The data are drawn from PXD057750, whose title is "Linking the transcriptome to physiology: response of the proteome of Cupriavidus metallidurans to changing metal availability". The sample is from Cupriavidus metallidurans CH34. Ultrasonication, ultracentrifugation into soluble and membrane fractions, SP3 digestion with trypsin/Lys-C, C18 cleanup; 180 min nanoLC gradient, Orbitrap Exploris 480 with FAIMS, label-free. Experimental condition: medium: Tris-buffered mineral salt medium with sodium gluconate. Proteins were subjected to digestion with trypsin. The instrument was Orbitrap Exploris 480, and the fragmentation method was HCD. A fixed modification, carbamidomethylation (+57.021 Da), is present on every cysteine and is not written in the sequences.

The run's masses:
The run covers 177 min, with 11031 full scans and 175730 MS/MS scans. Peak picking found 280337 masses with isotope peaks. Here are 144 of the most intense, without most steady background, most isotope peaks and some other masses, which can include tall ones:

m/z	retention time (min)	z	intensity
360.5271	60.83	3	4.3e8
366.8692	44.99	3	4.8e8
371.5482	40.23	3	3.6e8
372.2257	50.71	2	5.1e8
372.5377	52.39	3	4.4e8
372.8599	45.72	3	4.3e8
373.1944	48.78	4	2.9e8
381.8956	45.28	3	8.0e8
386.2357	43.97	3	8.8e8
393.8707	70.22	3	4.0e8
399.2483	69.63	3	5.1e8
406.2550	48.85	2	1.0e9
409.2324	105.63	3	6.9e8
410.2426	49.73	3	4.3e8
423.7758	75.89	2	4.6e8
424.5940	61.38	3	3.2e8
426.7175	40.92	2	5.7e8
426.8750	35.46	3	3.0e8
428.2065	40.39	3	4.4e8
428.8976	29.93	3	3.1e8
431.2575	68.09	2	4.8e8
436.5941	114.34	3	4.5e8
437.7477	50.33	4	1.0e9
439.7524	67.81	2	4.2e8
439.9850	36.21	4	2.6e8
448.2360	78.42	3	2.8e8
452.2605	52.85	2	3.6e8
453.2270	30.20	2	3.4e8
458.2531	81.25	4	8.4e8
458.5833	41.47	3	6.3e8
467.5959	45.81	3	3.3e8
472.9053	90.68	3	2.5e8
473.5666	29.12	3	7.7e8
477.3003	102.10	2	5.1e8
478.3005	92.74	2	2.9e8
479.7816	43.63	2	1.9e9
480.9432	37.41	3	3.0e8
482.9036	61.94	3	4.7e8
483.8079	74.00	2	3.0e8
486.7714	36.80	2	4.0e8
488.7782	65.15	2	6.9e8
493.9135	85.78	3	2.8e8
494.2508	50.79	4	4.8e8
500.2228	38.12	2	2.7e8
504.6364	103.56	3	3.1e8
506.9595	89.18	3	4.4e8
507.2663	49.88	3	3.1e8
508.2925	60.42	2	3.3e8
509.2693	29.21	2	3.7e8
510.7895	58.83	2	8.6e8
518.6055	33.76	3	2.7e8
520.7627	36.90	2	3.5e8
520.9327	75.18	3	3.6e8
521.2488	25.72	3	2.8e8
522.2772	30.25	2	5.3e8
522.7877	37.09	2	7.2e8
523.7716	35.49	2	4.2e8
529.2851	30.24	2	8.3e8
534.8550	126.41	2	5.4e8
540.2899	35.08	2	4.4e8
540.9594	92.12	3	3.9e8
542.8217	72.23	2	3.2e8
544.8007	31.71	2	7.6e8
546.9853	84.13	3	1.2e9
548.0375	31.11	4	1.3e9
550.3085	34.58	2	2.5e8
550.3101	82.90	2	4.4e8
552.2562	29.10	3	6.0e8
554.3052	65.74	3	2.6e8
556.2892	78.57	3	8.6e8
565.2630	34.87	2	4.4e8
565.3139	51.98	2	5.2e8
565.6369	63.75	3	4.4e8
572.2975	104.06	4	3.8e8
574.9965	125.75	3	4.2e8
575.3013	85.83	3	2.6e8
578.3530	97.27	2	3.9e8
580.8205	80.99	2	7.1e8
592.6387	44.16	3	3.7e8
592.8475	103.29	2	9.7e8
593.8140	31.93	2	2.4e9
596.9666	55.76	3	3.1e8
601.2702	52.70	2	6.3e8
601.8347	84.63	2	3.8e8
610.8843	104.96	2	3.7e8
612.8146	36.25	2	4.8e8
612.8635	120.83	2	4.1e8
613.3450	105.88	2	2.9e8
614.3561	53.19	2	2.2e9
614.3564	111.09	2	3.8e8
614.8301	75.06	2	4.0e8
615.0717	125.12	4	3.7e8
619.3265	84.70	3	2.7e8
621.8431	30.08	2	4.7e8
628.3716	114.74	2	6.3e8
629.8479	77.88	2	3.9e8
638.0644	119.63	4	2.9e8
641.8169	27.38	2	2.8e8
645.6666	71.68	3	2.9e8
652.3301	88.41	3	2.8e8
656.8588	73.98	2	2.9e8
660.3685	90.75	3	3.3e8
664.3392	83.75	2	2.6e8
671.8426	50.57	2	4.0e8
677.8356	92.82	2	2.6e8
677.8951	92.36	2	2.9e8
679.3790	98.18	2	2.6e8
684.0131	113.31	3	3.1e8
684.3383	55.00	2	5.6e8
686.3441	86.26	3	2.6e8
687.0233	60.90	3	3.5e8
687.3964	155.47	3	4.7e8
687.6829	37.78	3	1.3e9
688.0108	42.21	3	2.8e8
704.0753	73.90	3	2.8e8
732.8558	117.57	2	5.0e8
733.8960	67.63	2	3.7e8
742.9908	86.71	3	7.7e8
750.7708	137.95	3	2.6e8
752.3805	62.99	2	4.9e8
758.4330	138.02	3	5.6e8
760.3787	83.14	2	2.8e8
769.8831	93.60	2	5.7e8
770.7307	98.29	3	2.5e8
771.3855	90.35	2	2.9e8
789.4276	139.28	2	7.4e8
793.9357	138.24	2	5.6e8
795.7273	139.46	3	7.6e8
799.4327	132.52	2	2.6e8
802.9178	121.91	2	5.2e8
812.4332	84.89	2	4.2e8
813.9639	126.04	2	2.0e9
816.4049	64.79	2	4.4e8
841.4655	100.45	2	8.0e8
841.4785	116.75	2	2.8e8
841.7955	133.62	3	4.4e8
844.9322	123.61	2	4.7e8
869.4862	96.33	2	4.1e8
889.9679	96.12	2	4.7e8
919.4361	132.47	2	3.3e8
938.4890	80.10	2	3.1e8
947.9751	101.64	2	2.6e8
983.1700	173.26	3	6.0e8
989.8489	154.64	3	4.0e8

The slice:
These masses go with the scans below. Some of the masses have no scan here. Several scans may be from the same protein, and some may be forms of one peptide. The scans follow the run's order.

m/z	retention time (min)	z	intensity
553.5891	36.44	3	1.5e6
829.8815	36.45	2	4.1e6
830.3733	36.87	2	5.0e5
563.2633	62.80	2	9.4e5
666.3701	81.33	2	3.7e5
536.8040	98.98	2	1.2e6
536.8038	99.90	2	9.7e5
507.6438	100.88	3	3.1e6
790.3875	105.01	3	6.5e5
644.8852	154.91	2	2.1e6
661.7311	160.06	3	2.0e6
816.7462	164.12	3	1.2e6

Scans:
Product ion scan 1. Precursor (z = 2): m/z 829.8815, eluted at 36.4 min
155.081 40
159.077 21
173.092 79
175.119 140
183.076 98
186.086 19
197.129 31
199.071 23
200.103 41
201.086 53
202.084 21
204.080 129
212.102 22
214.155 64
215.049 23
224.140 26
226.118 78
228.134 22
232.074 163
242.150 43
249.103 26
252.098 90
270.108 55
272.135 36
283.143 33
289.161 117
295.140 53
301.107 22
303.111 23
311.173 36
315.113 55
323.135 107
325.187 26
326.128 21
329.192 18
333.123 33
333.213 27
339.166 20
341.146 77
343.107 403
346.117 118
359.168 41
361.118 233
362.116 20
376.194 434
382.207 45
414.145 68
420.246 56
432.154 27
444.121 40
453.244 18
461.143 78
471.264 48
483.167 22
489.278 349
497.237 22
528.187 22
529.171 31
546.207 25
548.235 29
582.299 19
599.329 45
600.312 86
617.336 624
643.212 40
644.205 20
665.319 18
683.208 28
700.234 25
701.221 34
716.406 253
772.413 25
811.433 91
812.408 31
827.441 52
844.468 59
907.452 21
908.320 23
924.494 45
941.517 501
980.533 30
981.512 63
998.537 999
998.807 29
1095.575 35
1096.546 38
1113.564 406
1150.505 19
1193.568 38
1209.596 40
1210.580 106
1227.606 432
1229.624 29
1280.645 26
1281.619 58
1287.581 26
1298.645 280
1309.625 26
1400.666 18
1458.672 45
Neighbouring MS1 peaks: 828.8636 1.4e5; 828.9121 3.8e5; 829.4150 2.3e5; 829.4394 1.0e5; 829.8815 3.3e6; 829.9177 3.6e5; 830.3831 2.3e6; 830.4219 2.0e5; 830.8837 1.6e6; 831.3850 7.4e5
What each peak is: y1 (175.119), y2 (289.161), y3 (376.194), y4 (489.278), y5 (617.336), y6 (716.406), y7 (844.468), y8 (941.517), y8²⁺ (471.264), y9 (998.537), y10 (1113.564), y11 (1227.606), y12 (1298.645), y13 (1458.672), b2 (201.086), b3 (361.118), b4 (432.154), y2-NH3 (272.135), y3-NH3 (359.168), y5-H2O (599.329), y5-NH3 (600.312), y7-NH3 (827.441), y8-NH3 (924.494), y9-H2O (980.533), y9-NH3 (981.512), y10-NH3 (1096.546), y11-H2O (1209.596), y11-NH3 (1210.580), y12-H2O (1280.645), y12-NH3 (1281.619), b2-H2O (183.076), b3-H2O (343.107), b4-H2O (414.145), b5-H2O (528.187), b5-NH3 (529.171), b6-H2O (643.212), b6-NH3 (644.205), b7-H2O (700.234), b7-NH3 (701.221), a2 (173.092), a3 (333.123), int GP (155.081), int AN (186.086), int SN (202.084), int AC-CO (204.080), int QL-CO (214.155), int PQ (226.118), int QV (228.134), int AC (232.074), int QL (242.150), int DGP (270.108), int GPQ (283.143), int ACA (303.111), int PQV (325.187), int CAN (346.117), int GPQV (382.207), int PQVQ (453.244), int CAND (461.143)
Best match: EACANDGPQVQLSNR
Certainty: confident, 99%
Protein: Two component transcriptional regulator, winged helix family (Tn6048) (mmfR, Q1LDD6)

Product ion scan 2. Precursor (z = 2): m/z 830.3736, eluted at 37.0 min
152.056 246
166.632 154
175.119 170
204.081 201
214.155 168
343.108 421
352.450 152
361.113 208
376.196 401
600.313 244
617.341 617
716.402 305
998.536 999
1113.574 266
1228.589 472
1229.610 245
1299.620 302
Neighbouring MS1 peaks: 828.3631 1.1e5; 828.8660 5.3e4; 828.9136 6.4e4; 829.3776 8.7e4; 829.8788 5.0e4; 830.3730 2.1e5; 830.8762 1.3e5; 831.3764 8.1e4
Against scan 1, this peptide measures about 0.98 Da heavier. Recurring here: that scan's b3, y1, y3, y5, y6, y9 and y10. Moved by the same mass: that scan's y11 to 1228.589, y12 to 1299.620.
What each peak is: y1 (175.119), y3 (376.196), y5 (617.341), y6 (716.402), y9 (998.536), y10 (1113.574), y11 (1228.589), y12 (1299.620), b3 (361.113), y5-NH3 (600.313), b3-H2O (343.108)
Best match: EACAN[+0.9840]DGPQVQLSNR
Certainty: probable, 90%
Protein: Two component transcriptional regulator, winged helix family (Tn6048) (mmfR, Q1LDD6)

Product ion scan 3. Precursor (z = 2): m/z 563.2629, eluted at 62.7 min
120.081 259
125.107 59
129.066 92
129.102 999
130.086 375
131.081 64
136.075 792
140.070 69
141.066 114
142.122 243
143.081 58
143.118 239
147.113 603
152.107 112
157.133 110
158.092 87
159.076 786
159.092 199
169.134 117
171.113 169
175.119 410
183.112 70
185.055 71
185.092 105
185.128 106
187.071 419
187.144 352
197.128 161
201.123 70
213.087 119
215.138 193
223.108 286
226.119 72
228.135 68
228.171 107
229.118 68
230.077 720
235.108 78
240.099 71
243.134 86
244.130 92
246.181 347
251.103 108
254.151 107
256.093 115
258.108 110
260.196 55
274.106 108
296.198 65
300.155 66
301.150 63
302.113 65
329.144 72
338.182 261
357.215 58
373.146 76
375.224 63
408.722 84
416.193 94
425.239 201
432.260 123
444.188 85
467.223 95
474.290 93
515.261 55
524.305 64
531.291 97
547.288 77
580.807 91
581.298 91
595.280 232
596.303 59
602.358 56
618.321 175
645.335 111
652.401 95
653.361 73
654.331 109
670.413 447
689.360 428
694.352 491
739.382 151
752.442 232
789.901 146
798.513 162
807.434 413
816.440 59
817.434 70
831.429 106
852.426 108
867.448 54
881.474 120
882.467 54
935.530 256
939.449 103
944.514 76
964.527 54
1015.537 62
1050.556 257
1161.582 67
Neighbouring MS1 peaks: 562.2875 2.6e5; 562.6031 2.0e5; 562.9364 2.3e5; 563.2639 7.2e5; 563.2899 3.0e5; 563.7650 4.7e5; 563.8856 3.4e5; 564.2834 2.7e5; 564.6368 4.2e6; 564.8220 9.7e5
What each peak is: y1 (147.113), y2 (246.181), y3 (432.260), y4 (547.288), y5 (618.321), y6 (689.360), y7 (852.426), y8 (939.449), b2 (187.071), b3 (274.106), y1-H2O (129.102), y1-NH3 (130.086), y2-H2O (228.171), y5-NH3²⁺ (301.150), b3-H2O (256.093), a2 (159.076), int AAD (258.108), int AADW (444.188), immonium Y (136.075), immonium W (159.092)
Best match: DASYAADWVK
Certainty: confident, 99%
Protein: Two component transcriptional regulator, winged helix family (Tn6048) (mmfR, Q1LDD6)

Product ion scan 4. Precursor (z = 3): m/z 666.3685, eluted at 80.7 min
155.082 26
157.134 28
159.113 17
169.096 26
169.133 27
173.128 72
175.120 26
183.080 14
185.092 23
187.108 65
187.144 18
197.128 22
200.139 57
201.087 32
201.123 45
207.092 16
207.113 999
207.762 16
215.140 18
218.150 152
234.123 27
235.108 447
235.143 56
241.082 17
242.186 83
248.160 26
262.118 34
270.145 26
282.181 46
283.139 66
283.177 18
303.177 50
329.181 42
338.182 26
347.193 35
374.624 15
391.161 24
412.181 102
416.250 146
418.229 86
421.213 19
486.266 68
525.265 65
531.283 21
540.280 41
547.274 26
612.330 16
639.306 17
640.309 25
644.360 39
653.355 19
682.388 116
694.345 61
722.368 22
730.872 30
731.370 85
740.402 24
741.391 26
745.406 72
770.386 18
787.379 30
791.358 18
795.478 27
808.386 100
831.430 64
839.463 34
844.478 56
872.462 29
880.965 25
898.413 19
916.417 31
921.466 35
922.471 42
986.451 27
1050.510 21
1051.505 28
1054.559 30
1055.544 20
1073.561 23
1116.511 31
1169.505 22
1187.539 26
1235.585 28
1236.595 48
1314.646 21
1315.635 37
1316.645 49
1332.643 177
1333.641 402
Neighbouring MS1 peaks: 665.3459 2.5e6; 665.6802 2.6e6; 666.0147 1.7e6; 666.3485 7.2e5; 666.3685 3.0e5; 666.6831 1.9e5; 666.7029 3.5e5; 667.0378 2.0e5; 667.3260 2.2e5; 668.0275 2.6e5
What each peak is: y2 (248.160), y4 (416.250), y6 (644.360), y7 (745.406), y8 (844.478), b6 (486.266), b8 (682.388), b9 (795.478), b12 (1054.559), b2-NH3 (169.096)
Best match: KGGTAAPVLSN[+0.9840]GVVTLDPATK
Certainty: probable, 85%
Protein: Two component transcriptional regulator, winged helix family (Tn6048) (mmfR, Q1LDD6)

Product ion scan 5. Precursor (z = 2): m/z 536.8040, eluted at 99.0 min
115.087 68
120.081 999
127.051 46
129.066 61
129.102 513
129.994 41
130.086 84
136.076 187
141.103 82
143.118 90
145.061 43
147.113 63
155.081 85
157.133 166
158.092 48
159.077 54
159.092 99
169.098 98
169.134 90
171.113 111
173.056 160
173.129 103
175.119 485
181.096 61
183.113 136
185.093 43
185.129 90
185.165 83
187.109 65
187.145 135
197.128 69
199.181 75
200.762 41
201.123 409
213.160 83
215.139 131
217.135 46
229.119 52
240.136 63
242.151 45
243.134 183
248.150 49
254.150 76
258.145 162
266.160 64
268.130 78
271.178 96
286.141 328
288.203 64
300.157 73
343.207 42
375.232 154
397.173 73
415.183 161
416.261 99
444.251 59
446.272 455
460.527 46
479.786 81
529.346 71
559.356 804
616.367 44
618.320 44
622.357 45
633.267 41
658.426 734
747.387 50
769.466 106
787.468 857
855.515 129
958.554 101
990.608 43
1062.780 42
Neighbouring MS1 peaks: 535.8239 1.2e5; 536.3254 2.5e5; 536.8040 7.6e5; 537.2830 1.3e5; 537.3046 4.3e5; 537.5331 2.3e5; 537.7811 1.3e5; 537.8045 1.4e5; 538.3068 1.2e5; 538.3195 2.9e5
What each peak is: y1 (175.119), y2 (288.203), y3 (375.232), y4 (446.272), y5 (559.356), y6 (658.426), y7 (787.468), b2 (173.056), b3 (286.141), b4 (415.183), y1-NH3 (158.092), y2-NH3 (271.178), y7-H2O (769.466), b3-H2O (268.130), b4-H2O (397.173), a2 (145.061), a3 (258.145), int GL-CO (143.118), int LA-CO (157.133), int AS (159.077), int GL (171.113), int SI-CO (173.129), int SI-H2O (183.113), int LA (185.129), int VL-CO (185.165), int SI (201.123), int VL (213.160), int LE-CO (215.139), int EV (229.119), int LE (243.134), int GLE (300.157)
Best match: DGLEVLASIR
Certainty: confident, 99%
Protein: Two component transcriptional regulator, winged helix family (Tn6048) (mmfR, Q1LDD6)

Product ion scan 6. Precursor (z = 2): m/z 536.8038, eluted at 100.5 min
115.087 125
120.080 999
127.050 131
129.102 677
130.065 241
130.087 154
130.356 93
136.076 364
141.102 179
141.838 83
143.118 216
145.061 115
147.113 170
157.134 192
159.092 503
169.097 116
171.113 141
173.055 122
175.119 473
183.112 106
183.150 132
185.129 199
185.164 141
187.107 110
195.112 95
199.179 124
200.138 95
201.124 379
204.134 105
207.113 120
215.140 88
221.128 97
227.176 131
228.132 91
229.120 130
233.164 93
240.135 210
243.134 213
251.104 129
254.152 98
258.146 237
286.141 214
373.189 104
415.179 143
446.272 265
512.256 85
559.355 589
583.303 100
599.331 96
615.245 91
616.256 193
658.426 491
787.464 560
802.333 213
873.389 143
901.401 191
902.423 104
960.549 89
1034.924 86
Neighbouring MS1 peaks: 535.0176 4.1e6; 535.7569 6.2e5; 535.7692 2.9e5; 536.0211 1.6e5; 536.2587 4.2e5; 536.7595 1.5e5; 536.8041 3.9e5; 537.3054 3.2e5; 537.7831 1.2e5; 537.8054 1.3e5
Same precursor as scan 5, but 2 min later. The peaks in common include scan 5's b2, b3, b4, y1, y4, y5, y6 and y7.
What each peak is: y1 (175.119), y4 (446.272), y5 (559.355), y6 (658.426), y7 (787.464), b2 (173.055), b3 (286.141), b4 (415.179), a2 (145.061), a3 (258.146)
Best match: DGLEVLASIR
Certainty: confident, 99%
Protein: Two component transcriptional regulator, winged helix family (Tn6048) (mmfR, Q1LDD6)

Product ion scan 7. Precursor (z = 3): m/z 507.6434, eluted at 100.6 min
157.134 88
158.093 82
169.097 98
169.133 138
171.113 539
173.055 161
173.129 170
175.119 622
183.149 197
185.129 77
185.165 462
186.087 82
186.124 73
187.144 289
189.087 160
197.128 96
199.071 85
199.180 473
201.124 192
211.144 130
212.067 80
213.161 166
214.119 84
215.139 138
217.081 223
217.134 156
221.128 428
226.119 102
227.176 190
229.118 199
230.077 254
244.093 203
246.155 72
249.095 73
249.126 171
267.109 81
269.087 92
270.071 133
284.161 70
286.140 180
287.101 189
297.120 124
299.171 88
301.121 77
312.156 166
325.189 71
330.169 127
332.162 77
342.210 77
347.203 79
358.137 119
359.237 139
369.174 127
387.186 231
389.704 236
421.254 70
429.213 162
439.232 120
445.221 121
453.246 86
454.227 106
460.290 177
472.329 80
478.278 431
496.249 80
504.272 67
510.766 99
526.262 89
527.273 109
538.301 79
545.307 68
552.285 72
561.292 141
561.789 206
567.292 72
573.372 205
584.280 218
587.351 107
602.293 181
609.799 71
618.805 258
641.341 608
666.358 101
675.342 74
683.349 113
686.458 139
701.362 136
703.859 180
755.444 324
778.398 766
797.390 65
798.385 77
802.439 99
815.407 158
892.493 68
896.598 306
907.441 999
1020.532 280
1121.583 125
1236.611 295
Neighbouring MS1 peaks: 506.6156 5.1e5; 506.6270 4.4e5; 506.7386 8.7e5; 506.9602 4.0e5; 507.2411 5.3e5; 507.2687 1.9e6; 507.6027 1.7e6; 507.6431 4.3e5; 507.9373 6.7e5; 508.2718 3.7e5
What each peak is: y1 (175.119), y2 (246.155), y3 (347.203), y4 (460.290), y5 (573.372), y6 (686.458), y8 (896.598), b4 (429.213), b5 (526.262), y1-NH3 (158.093)
Best match: AKDNPVPLLIITAR
Certainty: probable, 90%
Protein: Two component transcriptional regulator, winged helix family (Tn6048) (mmfR, Q1LDD6)
Looks chimeric with: IGIDTIEHYGFVR [z=3] - b2 (171.113), y3 (421.254), y4 (478.278), y5 (641.341), y6 (778.398), y7 (907.441), y8 (1020.532)

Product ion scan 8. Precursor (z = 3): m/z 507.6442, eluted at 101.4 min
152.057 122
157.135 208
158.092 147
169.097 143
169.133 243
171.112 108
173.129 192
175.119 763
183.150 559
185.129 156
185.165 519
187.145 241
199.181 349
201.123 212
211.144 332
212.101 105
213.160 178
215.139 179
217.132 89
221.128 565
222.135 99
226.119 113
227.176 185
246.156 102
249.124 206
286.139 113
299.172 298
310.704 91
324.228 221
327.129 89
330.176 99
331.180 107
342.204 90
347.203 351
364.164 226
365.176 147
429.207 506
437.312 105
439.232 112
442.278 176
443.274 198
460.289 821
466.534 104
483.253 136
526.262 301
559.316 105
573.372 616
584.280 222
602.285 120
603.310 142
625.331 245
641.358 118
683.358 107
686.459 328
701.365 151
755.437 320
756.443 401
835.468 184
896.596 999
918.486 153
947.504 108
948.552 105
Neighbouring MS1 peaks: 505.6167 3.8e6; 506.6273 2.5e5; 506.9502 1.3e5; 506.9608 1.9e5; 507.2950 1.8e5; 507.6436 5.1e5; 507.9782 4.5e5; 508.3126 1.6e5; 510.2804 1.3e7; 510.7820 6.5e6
Same precursor as scan 7. Recurring here: that scan's b5, y1, y2, y3, y4, y5, y6 and y8.
What each peak is: y1 (175.119), y2 (246.156), y3 (347.203), y4 (460.289), y5 (573.372), y6 (686.459), y8 (896.596), b4 (429.207), b5 (526.262), b6 (625.331), b8 (835.468), b9 (948.552), y1-NH3 (158.092), y3-NH3 (330.176), y4-H2O (442.278), y4-NH3²⁺ (222.135), int PLL (324.228), int DNP (327.129), int PLLI (437.312)
Best match: AKDNPVPLLIITAR
Certainty: confident, 99%
Protein: Two component transcriptional regulator, winged helix family (Tn6048) (mmfR, Q1LDD6)

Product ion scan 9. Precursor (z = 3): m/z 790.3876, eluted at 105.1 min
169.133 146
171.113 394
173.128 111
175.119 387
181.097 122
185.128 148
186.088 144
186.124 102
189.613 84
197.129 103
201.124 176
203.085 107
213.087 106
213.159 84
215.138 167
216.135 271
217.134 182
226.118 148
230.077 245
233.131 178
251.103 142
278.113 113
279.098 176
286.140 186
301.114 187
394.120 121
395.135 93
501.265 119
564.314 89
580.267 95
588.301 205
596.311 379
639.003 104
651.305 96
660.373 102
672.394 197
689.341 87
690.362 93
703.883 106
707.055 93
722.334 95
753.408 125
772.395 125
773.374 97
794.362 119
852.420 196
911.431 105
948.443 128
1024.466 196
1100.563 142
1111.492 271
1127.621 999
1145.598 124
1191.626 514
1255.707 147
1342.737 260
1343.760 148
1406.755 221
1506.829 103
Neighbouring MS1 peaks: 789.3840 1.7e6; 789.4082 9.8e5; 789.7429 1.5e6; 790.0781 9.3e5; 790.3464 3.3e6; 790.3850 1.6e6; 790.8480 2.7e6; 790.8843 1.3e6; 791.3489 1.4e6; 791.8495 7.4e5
What each peak is: y1 (175.119), y6 (672.394), y10 (1191.626), y10²⁺ (596.311), y11²⁺ (660.373), y12 (1406.755), y12²⁺ (703.883), y13²⁺ (753.408), b2 (171.113), b3 (286.140), y10-CH4SO (1127.621), y10-CH4SO²⁺ (564.314), int GGA (186.088), int DGG (230.077), int DGGA (301.114)
Best match: GLDGGADDYVSKPFQM[+15.9949]AELLAR
Certainty: probable, 90%
Protein: Two component transcriptional regulator, winged helix family (Tn6048) (mmfR, Q1LDD6)

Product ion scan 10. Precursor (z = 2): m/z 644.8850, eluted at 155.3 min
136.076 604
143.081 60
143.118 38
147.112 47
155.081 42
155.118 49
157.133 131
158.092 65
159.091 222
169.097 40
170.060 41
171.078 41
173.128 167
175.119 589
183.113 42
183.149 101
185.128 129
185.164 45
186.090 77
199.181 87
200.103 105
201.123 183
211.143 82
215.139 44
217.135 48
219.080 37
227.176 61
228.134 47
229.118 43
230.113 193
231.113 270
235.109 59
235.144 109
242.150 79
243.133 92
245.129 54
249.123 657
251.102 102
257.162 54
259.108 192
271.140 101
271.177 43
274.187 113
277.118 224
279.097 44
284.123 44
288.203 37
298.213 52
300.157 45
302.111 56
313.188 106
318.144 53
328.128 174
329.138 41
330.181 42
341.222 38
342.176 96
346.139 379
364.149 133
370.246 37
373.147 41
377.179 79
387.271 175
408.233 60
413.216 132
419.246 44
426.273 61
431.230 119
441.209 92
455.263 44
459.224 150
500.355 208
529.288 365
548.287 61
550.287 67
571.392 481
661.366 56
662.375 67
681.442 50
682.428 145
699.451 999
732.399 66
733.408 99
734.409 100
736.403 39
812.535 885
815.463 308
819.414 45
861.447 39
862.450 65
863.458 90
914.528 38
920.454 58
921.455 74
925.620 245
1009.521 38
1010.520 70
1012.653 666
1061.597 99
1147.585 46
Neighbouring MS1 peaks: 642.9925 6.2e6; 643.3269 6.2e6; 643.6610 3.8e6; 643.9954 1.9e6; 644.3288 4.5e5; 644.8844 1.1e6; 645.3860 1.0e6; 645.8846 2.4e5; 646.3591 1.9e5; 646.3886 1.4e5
What each peak is: y1 (175.119), y2 (274.187), y3 (387.271), y4 (500.355), y5 (571.392), y6 (699.451), y7 (812.535), y8 (925.620), y9 (1012.653), b2 (277.118), b3 (364.149), y1-NH3 (158.092), y2-NH3 (257.162), y3-NH3 (370.246), y6-NH3 (682.428), b2-H2O (259.108), b3-H2O (346.139), b4-H2O (459.224), a2 (249.123), int AL-CO (157.133), int SL-CO (173.128), int SL-H2O (183.113), int AL (185.128), int LL-CO (199.181), int QA (200.103), int SL (201.123), int LL (227.176), int FS (235.109), int LQ (242.150), int ALL (298.213), int LQA (313.188), int LLQA (426.273)
Best match: EFSLLQALLVR
Certainty: confident, 99%
Protein: Two component transcriptional regulator, winged helix family (Tn6048) (mmfR, Q1LDD6)

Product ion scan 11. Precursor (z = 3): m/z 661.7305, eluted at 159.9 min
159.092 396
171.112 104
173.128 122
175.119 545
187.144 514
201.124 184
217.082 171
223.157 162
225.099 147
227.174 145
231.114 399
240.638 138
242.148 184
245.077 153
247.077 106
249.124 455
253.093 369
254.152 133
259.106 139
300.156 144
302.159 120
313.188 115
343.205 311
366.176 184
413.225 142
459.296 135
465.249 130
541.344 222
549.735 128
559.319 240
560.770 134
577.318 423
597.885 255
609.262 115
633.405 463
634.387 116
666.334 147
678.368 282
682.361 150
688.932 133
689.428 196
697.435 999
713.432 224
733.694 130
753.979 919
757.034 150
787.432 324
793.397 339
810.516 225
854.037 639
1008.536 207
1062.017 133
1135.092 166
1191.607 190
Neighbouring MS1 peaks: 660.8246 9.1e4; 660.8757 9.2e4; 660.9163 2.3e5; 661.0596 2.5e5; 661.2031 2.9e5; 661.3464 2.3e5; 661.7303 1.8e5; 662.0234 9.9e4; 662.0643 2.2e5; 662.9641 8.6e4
What each peak is: y1 (175.119), y7 (713.432), y10²⁺ (541.344), y11²⁺ (597.885), y12²⁺ (633.405), y13²⁺ (697.435), y14²⁺ (753.979), y15²⁺ (810.516), y16²⁺ (854.037), y13-NH3²⁺ (688.932), b2-H2O (259.106), a2 (249.124), int GAI (242.148), int LQA (313.188), y13-NH3²⁺ M+1 (689.428)
Best match: EFSLLQALLVRPGAILSR
Certainty: confident, 99%
Protein: Two component transcriptional regulator, winged helix family (Tn6048) (mmfR, Q1LDD6)

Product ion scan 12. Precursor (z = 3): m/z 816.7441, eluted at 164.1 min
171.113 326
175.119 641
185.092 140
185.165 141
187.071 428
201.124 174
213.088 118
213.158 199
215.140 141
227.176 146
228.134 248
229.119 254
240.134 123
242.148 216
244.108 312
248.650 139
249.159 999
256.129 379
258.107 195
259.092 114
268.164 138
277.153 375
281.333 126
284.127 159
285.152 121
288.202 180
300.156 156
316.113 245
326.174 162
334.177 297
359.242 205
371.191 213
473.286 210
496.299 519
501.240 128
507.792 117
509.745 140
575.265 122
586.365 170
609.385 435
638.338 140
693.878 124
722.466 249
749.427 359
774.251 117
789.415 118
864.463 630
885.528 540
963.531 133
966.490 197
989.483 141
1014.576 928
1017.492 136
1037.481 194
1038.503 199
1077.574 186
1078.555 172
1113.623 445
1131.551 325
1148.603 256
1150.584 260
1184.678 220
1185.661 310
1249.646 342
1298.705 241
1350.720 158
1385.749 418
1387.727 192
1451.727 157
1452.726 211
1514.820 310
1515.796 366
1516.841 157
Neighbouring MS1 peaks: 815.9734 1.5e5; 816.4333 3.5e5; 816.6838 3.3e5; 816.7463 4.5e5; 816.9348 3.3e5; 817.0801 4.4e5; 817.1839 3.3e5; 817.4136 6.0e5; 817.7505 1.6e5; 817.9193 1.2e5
What each peak is: y1 (175.119), y2 (288.202), y3 (359.242), y4 (496.299), y4²⁺ (248.650), y5 (609.385), y6 (722.466), y7 (885.528), y8 (1014.576), y8²⁺ (507.792), y9 (1113.623), y10 (1184.678), y11 (1298.705), y12 (1385.749), y13 (1514.820), b2 (277.153), b3 (334.177), a2 (249.159), int AVE (300.156), int GEE (316.113)
Best match: IYGWGEEVESNAVEYLIHALR
Certainty: confident, 99%
Protein: Two component transcriptional regulator, winged helix family (Tn6048) (mmfR, Q1LDD6)
Looks chimeric with: VAAETLCNTGLVVLAGEITTTANVDYIQVAR [z=4] - b2 (171.113), b3 (242.148), b4 (371.191), y4 (473.286), y5 (586.365), y6 (749.427), y8 (963.531), y9 (1077.574), y10 (1148.603), y11 (1249.646)

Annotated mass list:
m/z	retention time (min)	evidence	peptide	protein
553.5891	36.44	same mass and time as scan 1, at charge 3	EACANDGPQVQLSNR	mmfR
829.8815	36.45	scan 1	EACANDGPQVQLSNR	mmfR
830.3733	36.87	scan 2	EACAN[+0.9840]DGPQVQLSNR	mmfR
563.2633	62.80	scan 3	DASYAADWVK	mmfR
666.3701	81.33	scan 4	KGGTAAPVLSN[+0.9840]GVVTLDPATK	mmfR
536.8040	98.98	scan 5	DGLEVLASIR	mmfR
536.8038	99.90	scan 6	DGLEVLASIR	mmfR
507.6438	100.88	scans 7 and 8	AKDNPVPLLIITAR	mmfR
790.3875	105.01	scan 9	GLDGGADDYVSKPFQM[+15.9949]AELLAR	mmfR
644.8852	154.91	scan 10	EFSLLQALLVR	mmfR
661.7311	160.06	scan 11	EFSLLQALLVRPGAILSR	mmfR
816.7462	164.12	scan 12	IYGWGEEVESNAVEYLIHALR	mmfR

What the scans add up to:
- Scans 1, 2, 3, 4, 5, 6, 7, 8, 9, 10, 11 and 12: 9 peptides of Two component transcriptional regulator, winged helix family (Tn6048) (mmfR, Q1LDD6). These scans cover residues 22-31, 58-81, 90-111, 119-172 and 179-199 of its 221 residues.